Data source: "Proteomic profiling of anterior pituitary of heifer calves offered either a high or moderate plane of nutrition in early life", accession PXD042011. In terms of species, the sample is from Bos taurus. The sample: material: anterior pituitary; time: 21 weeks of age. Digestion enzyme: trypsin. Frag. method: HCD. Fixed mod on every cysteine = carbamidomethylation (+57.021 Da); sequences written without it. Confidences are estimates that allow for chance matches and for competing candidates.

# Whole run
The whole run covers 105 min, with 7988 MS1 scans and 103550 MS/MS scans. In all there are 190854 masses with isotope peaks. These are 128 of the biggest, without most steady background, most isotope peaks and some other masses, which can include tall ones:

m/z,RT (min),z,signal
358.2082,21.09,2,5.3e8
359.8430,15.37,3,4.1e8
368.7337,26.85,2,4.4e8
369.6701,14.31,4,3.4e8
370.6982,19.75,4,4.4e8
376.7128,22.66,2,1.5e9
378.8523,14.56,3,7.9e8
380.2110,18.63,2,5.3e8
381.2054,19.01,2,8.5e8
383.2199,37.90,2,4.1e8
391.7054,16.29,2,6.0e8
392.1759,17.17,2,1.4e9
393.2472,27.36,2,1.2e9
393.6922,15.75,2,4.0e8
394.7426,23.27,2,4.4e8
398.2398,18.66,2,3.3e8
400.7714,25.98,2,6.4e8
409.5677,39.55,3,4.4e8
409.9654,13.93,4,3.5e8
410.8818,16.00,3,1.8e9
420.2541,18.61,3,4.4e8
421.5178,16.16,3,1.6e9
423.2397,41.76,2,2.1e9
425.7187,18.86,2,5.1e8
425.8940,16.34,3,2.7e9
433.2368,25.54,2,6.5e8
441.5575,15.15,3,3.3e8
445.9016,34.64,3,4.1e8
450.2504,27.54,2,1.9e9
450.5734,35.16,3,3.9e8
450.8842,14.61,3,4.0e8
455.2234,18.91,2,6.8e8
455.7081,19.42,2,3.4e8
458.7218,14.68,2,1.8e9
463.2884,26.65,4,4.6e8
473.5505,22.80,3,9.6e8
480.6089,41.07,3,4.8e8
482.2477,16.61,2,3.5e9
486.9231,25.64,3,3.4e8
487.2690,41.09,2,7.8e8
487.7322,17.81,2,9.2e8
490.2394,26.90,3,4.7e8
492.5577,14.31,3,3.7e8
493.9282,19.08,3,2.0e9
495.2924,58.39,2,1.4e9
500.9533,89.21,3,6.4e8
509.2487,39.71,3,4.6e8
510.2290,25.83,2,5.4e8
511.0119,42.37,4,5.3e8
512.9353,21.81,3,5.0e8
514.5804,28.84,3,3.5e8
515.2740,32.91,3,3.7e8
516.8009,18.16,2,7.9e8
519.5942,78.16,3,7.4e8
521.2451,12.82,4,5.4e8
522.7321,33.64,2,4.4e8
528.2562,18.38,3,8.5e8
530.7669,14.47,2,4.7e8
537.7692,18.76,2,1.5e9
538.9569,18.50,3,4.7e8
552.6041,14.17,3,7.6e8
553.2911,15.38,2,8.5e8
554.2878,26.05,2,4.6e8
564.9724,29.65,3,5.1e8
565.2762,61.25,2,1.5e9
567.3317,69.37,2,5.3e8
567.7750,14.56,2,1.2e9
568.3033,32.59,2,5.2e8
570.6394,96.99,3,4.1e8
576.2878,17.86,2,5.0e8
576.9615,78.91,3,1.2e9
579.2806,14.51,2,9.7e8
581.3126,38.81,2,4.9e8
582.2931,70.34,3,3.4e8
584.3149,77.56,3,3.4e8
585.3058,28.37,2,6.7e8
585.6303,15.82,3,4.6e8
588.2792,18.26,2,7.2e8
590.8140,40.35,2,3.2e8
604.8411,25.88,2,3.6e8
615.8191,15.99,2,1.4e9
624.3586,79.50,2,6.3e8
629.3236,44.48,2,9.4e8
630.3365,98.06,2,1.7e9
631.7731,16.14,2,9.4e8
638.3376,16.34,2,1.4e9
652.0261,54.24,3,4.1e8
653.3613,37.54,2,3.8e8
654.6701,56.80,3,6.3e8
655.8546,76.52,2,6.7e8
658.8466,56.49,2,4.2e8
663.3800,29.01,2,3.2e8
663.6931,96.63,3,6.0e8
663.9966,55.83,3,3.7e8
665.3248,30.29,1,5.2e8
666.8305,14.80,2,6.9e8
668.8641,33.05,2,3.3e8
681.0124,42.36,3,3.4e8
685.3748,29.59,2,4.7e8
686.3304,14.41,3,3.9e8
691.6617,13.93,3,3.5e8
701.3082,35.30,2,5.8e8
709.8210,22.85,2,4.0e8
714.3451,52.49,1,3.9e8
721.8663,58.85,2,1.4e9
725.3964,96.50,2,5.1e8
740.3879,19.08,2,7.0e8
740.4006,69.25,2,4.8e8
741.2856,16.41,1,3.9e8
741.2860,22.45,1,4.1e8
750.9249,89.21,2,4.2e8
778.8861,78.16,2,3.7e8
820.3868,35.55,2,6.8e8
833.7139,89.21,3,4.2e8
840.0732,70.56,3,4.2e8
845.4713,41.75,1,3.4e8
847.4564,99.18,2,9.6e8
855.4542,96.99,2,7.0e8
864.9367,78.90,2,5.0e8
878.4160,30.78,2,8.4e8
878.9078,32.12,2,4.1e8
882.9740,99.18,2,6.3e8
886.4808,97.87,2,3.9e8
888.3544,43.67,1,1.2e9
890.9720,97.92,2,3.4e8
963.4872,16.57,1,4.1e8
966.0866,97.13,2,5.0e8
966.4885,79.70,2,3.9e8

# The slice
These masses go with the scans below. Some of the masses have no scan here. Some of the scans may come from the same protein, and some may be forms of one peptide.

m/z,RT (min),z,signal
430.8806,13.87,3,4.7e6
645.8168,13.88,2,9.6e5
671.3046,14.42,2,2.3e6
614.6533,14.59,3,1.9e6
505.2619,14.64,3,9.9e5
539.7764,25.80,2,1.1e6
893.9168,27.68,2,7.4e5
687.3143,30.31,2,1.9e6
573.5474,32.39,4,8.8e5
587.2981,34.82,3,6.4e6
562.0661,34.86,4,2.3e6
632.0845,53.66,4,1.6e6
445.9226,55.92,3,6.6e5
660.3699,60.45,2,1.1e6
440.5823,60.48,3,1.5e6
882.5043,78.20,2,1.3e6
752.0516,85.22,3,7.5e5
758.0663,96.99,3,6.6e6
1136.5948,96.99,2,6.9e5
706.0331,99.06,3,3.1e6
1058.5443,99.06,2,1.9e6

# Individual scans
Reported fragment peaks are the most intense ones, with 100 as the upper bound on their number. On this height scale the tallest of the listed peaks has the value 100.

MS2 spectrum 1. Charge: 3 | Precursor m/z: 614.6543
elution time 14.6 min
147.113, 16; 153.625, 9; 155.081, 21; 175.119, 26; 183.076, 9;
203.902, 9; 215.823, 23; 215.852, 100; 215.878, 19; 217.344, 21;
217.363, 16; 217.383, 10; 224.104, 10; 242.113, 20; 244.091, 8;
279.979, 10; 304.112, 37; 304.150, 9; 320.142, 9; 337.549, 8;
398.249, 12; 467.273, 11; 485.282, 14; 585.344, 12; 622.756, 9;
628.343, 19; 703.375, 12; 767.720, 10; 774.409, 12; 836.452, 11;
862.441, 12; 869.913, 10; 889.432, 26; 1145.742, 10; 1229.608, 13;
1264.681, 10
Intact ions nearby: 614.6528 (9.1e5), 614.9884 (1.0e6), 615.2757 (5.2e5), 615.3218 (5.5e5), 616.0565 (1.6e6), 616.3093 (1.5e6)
Match: RAVASQPGSVDAAERAEK
How sure: 90%
Could also be: none
Assignments:
889.432 y8
242.113 int(PGS)
147.113 y1
485.282 b5
1229.608 y12
398.249 b4
774.409 y7
703.375 y6
467.273 b5-18
224.104 int(PGS-18)

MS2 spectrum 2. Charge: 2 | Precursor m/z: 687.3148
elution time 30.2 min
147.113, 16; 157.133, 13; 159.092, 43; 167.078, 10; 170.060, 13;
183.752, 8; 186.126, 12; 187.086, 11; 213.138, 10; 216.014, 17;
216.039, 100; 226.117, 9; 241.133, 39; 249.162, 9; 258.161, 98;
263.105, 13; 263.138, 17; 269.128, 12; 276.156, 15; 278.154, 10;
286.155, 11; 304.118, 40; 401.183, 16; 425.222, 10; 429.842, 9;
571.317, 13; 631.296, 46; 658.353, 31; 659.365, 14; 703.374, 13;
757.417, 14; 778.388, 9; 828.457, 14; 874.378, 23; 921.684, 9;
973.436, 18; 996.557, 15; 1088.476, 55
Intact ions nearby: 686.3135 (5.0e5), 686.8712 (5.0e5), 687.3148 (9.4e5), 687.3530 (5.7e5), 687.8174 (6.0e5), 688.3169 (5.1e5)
Match: WVDVNEPEEEK
How sure: 99%
Could also be: none
Assignments:
258.161 a2
1088.476 y9
631.296 y5
159.092 Imm-W
874.378 y7
401.183 b3
147.113 y1
276.156 y2
286.155 b2

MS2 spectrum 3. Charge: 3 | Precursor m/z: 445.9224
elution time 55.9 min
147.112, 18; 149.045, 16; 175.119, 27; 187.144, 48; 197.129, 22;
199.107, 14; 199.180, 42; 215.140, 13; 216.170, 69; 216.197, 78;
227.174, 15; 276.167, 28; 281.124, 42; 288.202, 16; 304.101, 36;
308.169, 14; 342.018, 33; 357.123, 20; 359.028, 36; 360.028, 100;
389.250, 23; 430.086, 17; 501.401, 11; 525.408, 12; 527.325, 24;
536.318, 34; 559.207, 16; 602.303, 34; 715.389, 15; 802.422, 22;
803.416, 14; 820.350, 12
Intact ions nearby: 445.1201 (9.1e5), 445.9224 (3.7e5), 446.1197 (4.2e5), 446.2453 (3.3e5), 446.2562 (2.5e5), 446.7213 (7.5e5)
Match: LLAVHSLPSWGR
How sure: 90%
Could also be: none
Assignments:
199.180 a2
602.303 y5
175.119 y1
802.422 y7
715.389 y6
227.174 b2

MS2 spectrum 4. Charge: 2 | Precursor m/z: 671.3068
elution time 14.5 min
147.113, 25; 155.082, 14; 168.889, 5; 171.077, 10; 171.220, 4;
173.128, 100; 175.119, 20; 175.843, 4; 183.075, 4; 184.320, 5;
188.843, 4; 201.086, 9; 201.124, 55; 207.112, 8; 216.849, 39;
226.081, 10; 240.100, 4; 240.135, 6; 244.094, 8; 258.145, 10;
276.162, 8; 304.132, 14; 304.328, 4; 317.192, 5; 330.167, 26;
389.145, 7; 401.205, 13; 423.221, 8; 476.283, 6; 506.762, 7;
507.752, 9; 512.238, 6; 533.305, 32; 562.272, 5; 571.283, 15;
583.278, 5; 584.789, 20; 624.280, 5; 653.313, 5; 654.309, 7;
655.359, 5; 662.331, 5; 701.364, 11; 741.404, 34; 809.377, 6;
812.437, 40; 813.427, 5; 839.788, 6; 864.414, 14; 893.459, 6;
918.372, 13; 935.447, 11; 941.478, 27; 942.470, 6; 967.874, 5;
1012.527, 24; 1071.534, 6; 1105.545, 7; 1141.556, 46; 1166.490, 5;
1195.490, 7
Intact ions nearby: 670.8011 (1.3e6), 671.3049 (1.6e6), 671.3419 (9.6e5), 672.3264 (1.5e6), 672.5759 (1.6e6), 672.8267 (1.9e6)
Match: ENYAYGDRPEK
How sure: 90%
Could also be: none
Assignments:
147.113 y1
864.414 y7
935.447 y8
701.364 y6
226.081 b2-18
258.145 y2-18
244.094 b2
1195.490 b10
389.145 b3-18

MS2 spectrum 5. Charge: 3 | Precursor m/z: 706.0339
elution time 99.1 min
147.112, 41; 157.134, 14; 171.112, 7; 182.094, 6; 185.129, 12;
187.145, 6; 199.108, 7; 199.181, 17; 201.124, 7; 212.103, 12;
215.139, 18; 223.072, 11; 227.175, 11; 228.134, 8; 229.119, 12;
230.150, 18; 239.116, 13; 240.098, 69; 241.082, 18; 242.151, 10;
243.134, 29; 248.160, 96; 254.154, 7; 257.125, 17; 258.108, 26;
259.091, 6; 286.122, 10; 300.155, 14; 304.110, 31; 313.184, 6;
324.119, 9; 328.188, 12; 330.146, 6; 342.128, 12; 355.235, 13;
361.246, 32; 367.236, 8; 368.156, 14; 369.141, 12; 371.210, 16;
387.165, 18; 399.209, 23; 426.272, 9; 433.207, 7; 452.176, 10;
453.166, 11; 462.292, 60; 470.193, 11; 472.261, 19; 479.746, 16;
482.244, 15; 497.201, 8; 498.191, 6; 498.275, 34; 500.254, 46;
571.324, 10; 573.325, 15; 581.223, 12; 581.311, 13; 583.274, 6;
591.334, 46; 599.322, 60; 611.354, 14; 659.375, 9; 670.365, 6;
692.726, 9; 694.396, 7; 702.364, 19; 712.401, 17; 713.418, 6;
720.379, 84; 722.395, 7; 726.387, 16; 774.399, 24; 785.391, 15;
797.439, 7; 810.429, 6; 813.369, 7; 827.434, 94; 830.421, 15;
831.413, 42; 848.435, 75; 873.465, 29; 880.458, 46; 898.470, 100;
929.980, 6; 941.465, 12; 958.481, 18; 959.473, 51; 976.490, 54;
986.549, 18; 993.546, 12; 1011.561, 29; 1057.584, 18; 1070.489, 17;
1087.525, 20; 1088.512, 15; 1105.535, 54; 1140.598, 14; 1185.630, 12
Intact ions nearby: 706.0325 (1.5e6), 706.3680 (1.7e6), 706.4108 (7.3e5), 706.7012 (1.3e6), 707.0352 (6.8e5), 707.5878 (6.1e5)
Match: TPMGIVLDALEQQEETITK
How sure: 99%
Could also be: none
Assignments:
898.470 b9
248.160 y2
827.434 b8
720.379 y6
848.435 y7
240.098 int(EQ-18)
462.292 y4
599.322 b6
1105.535 y9
976.490 y8
959.473 y8-17
591.334 y5
880.458 b9-18
500.254 b5
831.413 y7-17
147.112 y1
498.275 int(PMGIV)
361.246 y3
243.134 int(LE)
1011.561 b10
258.108 int(EQ)
399.209 int(PMGI)
1087.525 y9-18
702.364 y6-18
472.261 a5
241.082 int(EE-18)
215.139 int(TI)
230.150 y2-18
958.481 y8-18
387.165 b4
712.401 b7
257.125 int(QQ)
479.746 y8-18^2
830.421 y7-18
573.325 y5-18
482.244 b5-18
1088.512 y9-17
611.354 int(PMGIVL)
157.134 int(AL-28)
300.155 int(LDA)
1140.598 b11
581.311 b6-18
229.119 int(LD)
185.129 int(AL)
328.188 int(VLD)
993.546 b10-18
571.324 a6
286.122 int(PMG)
171.112 a2
694.396 b7-18
199.108 b2
201.124 int(LD-28)
187.145 int(TI-28)
259.091 int(EE)
330.146 b3

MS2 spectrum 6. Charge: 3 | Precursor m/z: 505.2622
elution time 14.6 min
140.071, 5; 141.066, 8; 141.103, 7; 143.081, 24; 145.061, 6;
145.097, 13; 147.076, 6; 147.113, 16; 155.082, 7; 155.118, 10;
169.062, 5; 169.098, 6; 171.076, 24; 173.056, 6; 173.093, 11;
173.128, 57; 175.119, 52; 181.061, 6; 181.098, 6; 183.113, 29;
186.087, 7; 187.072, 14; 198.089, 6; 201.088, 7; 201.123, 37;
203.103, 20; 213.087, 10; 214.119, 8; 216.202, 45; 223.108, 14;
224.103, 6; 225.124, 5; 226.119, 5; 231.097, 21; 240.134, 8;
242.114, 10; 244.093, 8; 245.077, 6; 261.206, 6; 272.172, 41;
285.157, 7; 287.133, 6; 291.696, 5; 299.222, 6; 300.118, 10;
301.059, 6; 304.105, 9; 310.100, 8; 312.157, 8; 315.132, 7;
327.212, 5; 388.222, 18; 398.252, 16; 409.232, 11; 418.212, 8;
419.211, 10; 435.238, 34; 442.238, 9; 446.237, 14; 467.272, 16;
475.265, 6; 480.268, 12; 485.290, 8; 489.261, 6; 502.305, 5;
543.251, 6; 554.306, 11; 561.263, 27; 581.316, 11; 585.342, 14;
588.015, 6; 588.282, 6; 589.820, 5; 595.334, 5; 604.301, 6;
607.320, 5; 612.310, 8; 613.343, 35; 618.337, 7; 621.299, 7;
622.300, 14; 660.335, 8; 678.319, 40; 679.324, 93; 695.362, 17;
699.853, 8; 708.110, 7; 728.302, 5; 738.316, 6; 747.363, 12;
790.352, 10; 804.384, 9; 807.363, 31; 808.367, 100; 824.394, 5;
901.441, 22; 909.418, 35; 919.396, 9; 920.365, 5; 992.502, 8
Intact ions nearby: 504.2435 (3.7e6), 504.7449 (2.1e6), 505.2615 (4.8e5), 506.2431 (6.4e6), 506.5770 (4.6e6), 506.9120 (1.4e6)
Against scan 1, the neutral mass is about 328.18 Da lighter. Recurring here: scan 1's b4 and b5. Moved by the same mass: scan 1's y7 to 446.237 (y4 here), y8 to 561.263 (y5 here), y12 to 901.441 (y9 here).
Match: RAVASQPGSVDAAER
How sure: 99%
Could also be: none
Assignments:
175.119 y1
613.343 b6
561.263 y5
901.441 y9
398.252 b4
467.272 b5-18
446.237 y4
747.363 y7
419.211 b9-17^2
804.384 y8
660.335 y6
485.290 b5
287.133 y2-17
543.251 y5-18
299.222 a3
327.212 b3
595.334 b6-18

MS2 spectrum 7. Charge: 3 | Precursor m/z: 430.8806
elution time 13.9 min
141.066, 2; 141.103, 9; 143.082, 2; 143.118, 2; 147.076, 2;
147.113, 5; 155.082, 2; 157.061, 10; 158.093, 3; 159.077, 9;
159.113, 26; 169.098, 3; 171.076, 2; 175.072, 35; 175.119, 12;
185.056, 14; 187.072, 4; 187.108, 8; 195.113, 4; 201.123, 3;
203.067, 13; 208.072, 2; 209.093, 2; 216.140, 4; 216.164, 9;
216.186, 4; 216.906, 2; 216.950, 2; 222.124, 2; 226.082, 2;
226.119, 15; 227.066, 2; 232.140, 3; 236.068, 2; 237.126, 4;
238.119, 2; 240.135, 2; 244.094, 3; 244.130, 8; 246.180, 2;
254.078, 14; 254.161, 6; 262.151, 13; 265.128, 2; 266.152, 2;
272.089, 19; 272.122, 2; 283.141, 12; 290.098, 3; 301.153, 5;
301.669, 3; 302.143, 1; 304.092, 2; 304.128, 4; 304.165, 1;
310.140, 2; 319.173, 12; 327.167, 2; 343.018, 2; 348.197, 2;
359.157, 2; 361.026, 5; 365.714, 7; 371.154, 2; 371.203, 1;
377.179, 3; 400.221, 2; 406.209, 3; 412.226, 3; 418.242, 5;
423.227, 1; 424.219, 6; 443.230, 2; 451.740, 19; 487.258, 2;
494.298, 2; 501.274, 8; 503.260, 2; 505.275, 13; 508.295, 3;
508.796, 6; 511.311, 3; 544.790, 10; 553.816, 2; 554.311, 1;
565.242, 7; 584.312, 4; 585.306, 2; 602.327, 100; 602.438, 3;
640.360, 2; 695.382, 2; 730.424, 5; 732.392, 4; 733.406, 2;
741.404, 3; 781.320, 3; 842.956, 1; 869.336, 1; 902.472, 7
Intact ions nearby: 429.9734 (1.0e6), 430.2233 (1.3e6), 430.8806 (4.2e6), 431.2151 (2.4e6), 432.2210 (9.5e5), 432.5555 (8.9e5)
Match: DSSVGDKPSVSGR
How sure: 99%
Could also be: none
Assignments:
602.327 y6
175.072 a2
159.113 int(SV-28)
451.740 y9^2
272.089 b3-18
185.056 b2-18
505.275 y5
203.067 b2
175.119 y1
319.173 y3
544.790 y11^2
501.274 y10^2
187.108 int(SV)
244.130 int(DK)
365.714 y7^2
902.472 y9
730.424 y7
418.242 y4
301.153 int(GDK)
584.312 y6-18
158.093 y1-17
169.098 int(SV-18)
290.098 b3
232.140 y2
301.669 y6^2
585.306 y6-17
443.230 y9-17^2
359.157 int(SVGD)
400.221 int(VGDK)
371.154 b4-18
302.143 y3-17
423.227 y8^2

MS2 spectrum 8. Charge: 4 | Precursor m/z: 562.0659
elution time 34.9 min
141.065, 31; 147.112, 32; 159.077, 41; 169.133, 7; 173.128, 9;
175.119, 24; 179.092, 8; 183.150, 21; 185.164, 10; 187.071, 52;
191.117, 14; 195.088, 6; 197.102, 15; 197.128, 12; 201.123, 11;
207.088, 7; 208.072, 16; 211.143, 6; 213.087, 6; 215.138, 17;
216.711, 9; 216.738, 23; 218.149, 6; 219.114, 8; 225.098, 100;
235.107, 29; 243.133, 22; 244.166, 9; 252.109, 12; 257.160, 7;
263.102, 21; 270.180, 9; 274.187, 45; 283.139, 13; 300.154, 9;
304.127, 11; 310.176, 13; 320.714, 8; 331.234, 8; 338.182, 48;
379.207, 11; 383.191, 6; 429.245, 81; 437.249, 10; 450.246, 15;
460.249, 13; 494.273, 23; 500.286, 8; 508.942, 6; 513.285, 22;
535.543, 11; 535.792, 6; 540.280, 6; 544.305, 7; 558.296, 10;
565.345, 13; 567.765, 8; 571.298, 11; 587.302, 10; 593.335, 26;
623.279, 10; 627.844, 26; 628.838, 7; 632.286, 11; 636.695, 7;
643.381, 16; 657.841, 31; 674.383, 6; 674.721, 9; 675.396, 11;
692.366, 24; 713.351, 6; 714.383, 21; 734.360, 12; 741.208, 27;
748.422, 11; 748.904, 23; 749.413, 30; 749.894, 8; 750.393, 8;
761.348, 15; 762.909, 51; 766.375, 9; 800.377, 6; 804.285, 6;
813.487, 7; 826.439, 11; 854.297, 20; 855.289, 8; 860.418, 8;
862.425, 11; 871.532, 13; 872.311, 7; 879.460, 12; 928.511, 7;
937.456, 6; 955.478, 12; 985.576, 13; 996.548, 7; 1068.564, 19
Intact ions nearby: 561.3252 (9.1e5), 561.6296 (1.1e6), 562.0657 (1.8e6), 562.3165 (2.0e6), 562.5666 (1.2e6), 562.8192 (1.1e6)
Match: SHLVGVKPIEADRANVVGEVR
How sure: 99%
Could also be: none
Assignments:
225.098 b2
762.909 y14^2
338.182 b3
274.187 y2
657.841 y12^2
593.335 b6
175.119 y1
494.273 b5
714.383 y13^2
197.102 a2
460.249 y4
565.345 a6
826.439 y8-17
437.249 b4
270.180 int(LVG)
674.721 y19^3 iso1
500.286 y9^2
207.088 b2-18
257.160 y2-17
636.695 y18^3
674.383 y19^3
508.942 y14^3

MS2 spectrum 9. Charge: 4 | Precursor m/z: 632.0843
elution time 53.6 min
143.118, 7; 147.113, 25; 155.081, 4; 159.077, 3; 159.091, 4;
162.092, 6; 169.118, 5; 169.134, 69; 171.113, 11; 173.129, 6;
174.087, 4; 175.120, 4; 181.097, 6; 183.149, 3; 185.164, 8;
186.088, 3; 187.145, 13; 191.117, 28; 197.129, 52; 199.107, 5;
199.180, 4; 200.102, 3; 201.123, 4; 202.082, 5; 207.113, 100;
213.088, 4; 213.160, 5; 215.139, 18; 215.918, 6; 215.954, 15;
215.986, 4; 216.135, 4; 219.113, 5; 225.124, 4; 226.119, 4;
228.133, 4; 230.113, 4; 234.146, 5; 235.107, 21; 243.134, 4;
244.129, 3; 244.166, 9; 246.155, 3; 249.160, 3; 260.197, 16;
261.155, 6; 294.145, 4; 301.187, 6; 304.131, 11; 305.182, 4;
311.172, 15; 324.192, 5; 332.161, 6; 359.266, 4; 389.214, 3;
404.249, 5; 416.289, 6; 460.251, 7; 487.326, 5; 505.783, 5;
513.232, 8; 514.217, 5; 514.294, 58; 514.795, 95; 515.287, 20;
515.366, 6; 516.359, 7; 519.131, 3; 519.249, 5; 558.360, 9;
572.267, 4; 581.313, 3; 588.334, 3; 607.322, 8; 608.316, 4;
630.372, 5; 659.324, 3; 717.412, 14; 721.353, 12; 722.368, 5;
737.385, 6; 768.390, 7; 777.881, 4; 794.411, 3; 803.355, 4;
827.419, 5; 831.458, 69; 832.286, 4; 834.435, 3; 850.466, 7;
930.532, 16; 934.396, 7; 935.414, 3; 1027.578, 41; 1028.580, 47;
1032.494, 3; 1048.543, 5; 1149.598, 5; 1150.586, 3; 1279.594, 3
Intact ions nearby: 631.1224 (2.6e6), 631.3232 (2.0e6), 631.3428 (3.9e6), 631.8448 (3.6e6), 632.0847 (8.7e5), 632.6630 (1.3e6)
Match: AFPGPLGKDETHKVDVINFAQNK
How sure: 90%
Could also be: none
Assignments:
191.117 a2
147.113 y1
721.353 y6
607.322 y5
460.251 y4
737.385 y20^3
261.155 y2
219.113 b2
1048.543 y9
834.435 y7
389.214 y3
244.129 y2-17
Likely co-fragmented peptide: SFPVNSDVGVLK/2 at m/z 631.34, with b2 235.107, y2 260.197, b3 332.161, y3 359.266, y4 416.289, y7 717.412, y8 831.458, y10 1027.578

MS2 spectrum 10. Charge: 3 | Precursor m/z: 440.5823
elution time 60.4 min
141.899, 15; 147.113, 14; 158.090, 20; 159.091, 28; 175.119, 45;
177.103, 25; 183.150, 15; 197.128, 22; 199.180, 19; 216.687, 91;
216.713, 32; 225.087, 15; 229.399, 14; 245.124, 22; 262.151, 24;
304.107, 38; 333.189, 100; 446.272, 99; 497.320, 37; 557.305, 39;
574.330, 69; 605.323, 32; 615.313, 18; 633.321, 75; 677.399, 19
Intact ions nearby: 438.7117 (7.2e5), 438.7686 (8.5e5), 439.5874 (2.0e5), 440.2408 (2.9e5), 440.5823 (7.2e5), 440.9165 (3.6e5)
Match: KFDELLQLASR
How sure: 99%
Could also be: none
Assignments:
333.189 y3
446.272 y4
633.321 b5
574.330 y5
175.119 y1
557.305 y5-17
262.151 y2
245.124 y2-17
158.090 y1-17
615.313 b5-18

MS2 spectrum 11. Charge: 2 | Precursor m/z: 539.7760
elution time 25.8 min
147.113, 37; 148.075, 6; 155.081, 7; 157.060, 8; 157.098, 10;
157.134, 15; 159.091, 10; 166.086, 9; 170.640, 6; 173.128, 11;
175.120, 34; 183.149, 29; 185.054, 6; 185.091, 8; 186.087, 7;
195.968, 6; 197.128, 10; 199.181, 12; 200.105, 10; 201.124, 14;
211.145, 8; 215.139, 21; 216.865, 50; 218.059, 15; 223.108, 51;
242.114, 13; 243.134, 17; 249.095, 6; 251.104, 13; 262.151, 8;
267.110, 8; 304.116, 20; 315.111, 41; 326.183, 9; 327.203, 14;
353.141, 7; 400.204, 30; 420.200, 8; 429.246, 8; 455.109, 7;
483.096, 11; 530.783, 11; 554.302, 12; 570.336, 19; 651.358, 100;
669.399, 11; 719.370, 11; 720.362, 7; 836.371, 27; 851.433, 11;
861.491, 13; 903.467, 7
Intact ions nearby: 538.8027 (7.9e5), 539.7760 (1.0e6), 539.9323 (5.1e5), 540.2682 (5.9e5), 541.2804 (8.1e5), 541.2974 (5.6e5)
Match: CGPLPGPAGPR
How sure: 98%
Could also be: none
Assignments:
651.358 y7
315.111 b3
175.120 y1
218.059 b2
861.491 y9
554.302 y6
326.183 y7^2

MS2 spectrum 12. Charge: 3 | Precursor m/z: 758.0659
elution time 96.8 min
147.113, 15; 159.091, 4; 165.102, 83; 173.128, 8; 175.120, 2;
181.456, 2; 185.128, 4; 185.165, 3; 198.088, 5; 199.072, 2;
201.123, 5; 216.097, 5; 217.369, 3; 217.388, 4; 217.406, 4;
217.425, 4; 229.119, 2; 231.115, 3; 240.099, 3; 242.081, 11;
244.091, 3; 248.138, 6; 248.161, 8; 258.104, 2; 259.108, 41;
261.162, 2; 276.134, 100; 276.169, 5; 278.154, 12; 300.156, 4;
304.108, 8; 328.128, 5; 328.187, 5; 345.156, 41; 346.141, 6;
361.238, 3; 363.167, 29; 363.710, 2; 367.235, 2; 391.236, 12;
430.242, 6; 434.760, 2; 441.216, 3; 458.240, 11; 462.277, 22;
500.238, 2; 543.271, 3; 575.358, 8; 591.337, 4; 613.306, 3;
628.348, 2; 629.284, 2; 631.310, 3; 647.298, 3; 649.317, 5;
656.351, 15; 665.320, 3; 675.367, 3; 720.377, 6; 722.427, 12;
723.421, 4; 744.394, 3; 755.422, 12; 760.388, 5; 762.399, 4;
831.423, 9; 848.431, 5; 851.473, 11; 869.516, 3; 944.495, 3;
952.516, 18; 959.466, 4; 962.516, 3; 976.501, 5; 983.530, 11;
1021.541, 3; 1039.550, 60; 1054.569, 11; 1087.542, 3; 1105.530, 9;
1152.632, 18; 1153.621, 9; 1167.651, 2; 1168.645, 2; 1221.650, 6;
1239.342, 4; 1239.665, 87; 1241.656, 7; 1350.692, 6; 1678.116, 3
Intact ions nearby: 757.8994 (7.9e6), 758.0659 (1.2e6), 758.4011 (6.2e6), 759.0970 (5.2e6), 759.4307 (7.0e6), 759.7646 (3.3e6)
Compared with scan 5, this peptide measures about 156.10 Da heavier. Shared peaks include that scan's y1, y2, y3, y5, y6, y7, y8 and y9. Shifted by that mass: scan 5's b4 to 543.271 (b5 here), b5 to 656.351 (b6 here), b6 to 755.422 (b7 here), b8 to 983.530 (b9 here), b9 to 1054.569 (b10 here).
Match: RTPMGIVLDALEQQEETITK
How sure: 99%
Could also be: none
Assignments:
147.113 y1
656.351 b6
755.422 b7
1054.569 b10
983.530 b9
851.473 b8-17
831.423 y7-17
1105.530 y9
248.161 y2
720.377 y6
848.431 y7
976.501 y8
959.466 y8-17
591.337 y5
361.238 y3
1087.542 y9-18
543.271 b5
1168.645 b11 iso1
1167.651 b11
434.760 b8^2

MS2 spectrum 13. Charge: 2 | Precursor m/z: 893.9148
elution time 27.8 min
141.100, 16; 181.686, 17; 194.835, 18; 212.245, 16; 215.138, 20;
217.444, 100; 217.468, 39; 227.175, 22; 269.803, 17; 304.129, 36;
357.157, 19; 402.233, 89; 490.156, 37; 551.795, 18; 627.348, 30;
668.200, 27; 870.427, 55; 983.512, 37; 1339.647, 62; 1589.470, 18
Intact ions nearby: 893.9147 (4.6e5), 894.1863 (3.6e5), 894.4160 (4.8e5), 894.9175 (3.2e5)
Match: GSSSEPMQLGGEPQPASK
How sure: 90%
Could also be: none
Assignments:
402.233 y4
870.427 y9
983.512 y10
627.348 y6
357.157 int(PMQ)

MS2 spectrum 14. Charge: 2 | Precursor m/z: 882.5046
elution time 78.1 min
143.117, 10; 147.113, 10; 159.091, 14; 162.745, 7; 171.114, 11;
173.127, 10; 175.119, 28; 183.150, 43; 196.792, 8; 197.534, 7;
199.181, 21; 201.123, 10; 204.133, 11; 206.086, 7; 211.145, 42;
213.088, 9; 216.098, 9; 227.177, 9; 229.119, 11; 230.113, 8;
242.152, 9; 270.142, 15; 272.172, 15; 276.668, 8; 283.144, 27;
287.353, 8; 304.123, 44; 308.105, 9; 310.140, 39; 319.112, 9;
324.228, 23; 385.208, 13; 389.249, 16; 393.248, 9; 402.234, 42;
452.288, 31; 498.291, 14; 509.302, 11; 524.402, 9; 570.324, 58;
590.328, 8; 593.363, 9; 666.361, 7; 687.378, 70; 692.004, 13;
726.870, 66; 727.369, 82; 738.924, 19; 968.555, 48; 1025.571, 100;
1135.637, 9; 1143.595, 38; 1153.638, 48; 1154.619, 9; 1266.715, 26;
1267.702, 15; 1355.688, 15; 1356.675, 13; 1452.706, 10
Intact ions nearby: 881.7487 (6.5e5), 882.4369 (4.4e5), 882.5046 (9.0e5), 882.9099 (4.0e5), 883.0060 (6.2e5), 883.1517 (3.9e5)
Match: SSLPILQGPALPSSLQR
How sure: 99%
Could also be: none
Assignments:
1025.571 y10
687.378 y6
968.555 y9
1153.638 y11
452.288 int(PILQ)
175.119 y1
1266.715 y12
324.228 int(LPI)
738.924 y14^2
270.142 b3-18
498.291 b5
385.208 b4
593.363 b6-18
1135.637 y11-18
590.328 y5

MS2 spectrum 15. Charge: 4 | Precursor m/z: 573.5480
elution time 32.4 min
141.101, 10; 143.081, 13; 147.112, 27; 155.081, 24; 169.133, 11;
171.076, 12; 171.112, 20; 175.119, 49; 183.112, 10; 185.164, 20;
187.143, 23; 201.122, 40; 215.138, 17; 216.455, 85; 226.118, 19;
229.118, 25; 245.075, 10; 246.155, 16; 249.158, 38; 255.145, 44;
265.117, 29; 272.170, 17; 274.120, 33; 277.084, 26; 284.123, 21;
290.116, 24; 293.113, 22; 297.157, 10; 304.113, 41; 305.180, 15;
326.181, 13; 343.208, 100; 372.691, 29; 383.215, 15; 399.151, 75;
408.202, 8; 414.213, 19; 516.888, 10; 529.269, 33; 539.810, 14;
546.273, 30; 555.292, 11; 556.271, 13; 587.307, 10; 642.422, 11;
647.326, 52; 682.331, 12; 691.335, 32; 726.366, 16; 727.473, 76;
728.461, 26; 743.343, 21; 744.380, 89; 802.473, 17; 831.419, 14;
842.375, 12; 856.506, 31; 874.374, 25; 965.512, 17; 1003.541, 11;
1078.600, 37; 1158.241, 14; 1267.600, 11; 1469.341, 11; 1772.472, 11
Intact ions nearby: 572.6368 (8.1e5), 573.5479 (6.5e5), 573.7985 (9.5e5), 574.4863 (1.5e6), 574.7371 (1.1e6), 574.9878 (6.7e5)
Match: YLHVRPQALPGEDAPTYHAR
How sure: 90%
Could also be: none
Assignments:
744.380 y6
399.151 int(PGED)
647.326 y5
175.119 y1
249.158 a2
1078.600 b9
546.273 y4
372.691 y6^2
284.123 int(PGE)
414.213 b3
726.366 y6-18
246.155 y2
383.215 y3
539.810 b9^2
297.157 int(PQA)

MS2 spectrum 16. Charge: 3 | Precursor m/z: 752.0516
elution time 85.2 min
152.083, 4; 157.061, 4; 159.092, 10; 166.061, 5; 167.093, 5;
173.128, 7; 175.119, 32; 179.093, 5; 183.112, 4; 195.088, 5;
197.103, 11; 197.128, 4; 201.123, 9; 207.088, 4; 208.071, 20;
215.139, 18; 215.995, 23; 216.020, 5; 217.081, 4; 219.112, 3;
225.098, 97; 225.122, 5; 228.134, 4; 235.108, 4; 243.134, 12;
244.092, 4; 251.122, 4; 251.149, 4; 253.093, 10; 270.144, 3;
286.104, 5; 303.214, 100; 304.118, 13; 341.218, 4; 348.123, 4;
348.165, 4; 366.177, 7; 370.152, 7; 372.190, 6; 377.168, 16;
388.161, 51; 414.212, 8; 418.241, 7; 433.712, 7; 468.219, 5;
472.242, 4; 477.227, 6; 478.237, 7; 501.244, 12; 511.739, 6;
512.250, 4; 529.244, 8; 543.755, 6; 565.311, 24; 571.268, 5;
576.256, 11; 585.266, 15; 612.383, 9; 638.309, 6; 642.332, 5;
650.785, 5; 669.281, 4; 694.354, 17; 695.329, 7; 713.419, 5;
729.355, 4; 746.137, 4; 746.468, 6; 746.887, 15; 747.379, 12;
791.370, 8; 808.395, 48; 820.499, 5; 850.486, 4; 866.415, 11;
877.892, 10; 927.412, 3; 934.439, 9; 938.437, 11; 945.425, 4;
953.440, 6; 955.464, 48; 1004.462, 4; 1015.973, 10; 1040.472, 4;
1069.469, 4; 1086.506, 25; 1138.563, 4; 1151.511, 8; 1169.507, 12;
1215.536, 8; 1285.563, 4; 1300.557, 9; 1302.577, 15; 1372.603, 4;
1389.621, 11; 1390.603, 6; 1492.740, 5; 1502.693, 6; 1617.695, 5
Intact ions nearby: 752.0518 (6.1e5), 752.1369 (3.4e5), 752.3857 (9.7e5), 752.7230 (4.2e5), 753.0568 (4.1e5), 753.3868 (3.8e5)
Match: ELFASLTPWACGAHTPVLAGR
How sure: 90%
Could also be: none
Assignments:
175.119 y1
215.139 a2
746.887 y14^2
243.134 b2
159.092 Imm-W
612.383 y6
372.190 b3-18
713.419 y7
1492.740 y14
225.122 b2-18
1138.563 y11
850.486 y8

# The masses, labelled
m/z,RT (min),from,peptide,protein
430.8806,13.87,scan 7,DSSVGDKPSVSGR,SEC16A
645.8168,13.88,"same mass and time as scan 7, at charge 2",DSSVGDKPSVSGR,SEC16A
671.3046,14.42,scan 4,ENYAYGDRPEK,SEC16A
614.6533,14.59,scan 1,RAVASQPGSVDAAERAEK,PANK4
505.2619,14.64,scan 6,RAVASQPGSVDAAER,PANK4
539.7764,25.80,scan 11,CGPLPGPAGPR,SEC16A
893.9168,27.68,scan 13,GSSSEPMQLGGEPQPASK,SEC16A
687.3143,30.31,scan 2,WVDVNEPEEEK,SEC16A
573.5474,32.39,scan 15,YLHVRPQALPGEDAPTYHAR,RNF31
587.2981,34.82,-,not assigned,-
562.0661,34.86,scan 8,SHLVGVKPIEADRANVVGEVR,SEC16A
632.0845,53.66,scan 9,AFPGPLGKDETHKVDVINFAQNK,SEC16A
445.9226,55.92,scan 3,LLAVHSLPSWGR,RNF31
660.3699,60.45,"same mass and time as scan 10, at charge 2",KFDELLQLASR,PANK4
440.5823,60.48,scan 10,KFDELLQLASR,PANK4
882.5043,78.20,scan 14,SSLPILQGPALPSSLQR,SEC16A
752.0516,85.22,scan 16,ELFASLTPWACGAHTPVLAGR,TBC1D9B
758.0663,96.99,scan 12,RTPMGIVLDALEQQEETITK,ARL6IP5
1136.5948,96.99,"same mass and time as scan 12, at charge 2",RTPMGIVLDALEQQEETITK,ARL6IP5
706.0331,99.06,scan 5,TPMGIVLDALEQQEETITK,ARL6IP5
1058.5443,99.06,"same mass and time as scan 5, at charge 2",TPMGIVLDALEQQEETITK,ARL6IP5

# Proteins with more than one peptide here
- Scans 1, 6 and 10: 3 peptides of 4'-phosphopantetheine phosphatase (PANK4, F1MLD0). These scans cover residues 234-244 and 462-479 of its 816 residues.
- Scans 2, 4, 7, 8, 9, 11, 13 and 14: 8 peptides of Protein transport protein sec16 (SEC16A, F1N6K7). These scans cover residues 73-89, 418-435, 485-495, 617-637, 857-869, 1283-1293, 1476-1498 and 2116-2126 of its 2328 residues.
- Scans 3 and 15: 2 peptides of E3 ubiquitin-protein ligase RNF31 (RNF31, E1BMK3). These scans cover residues 645-656 and 1031-1050 of its 1069 residues.
- Scans 5 and 12: 2 peptides of PRA1 family protein 3 (ARL6IP5, Q5E9M1). These scans cover residues 159-178 of its 188 residues.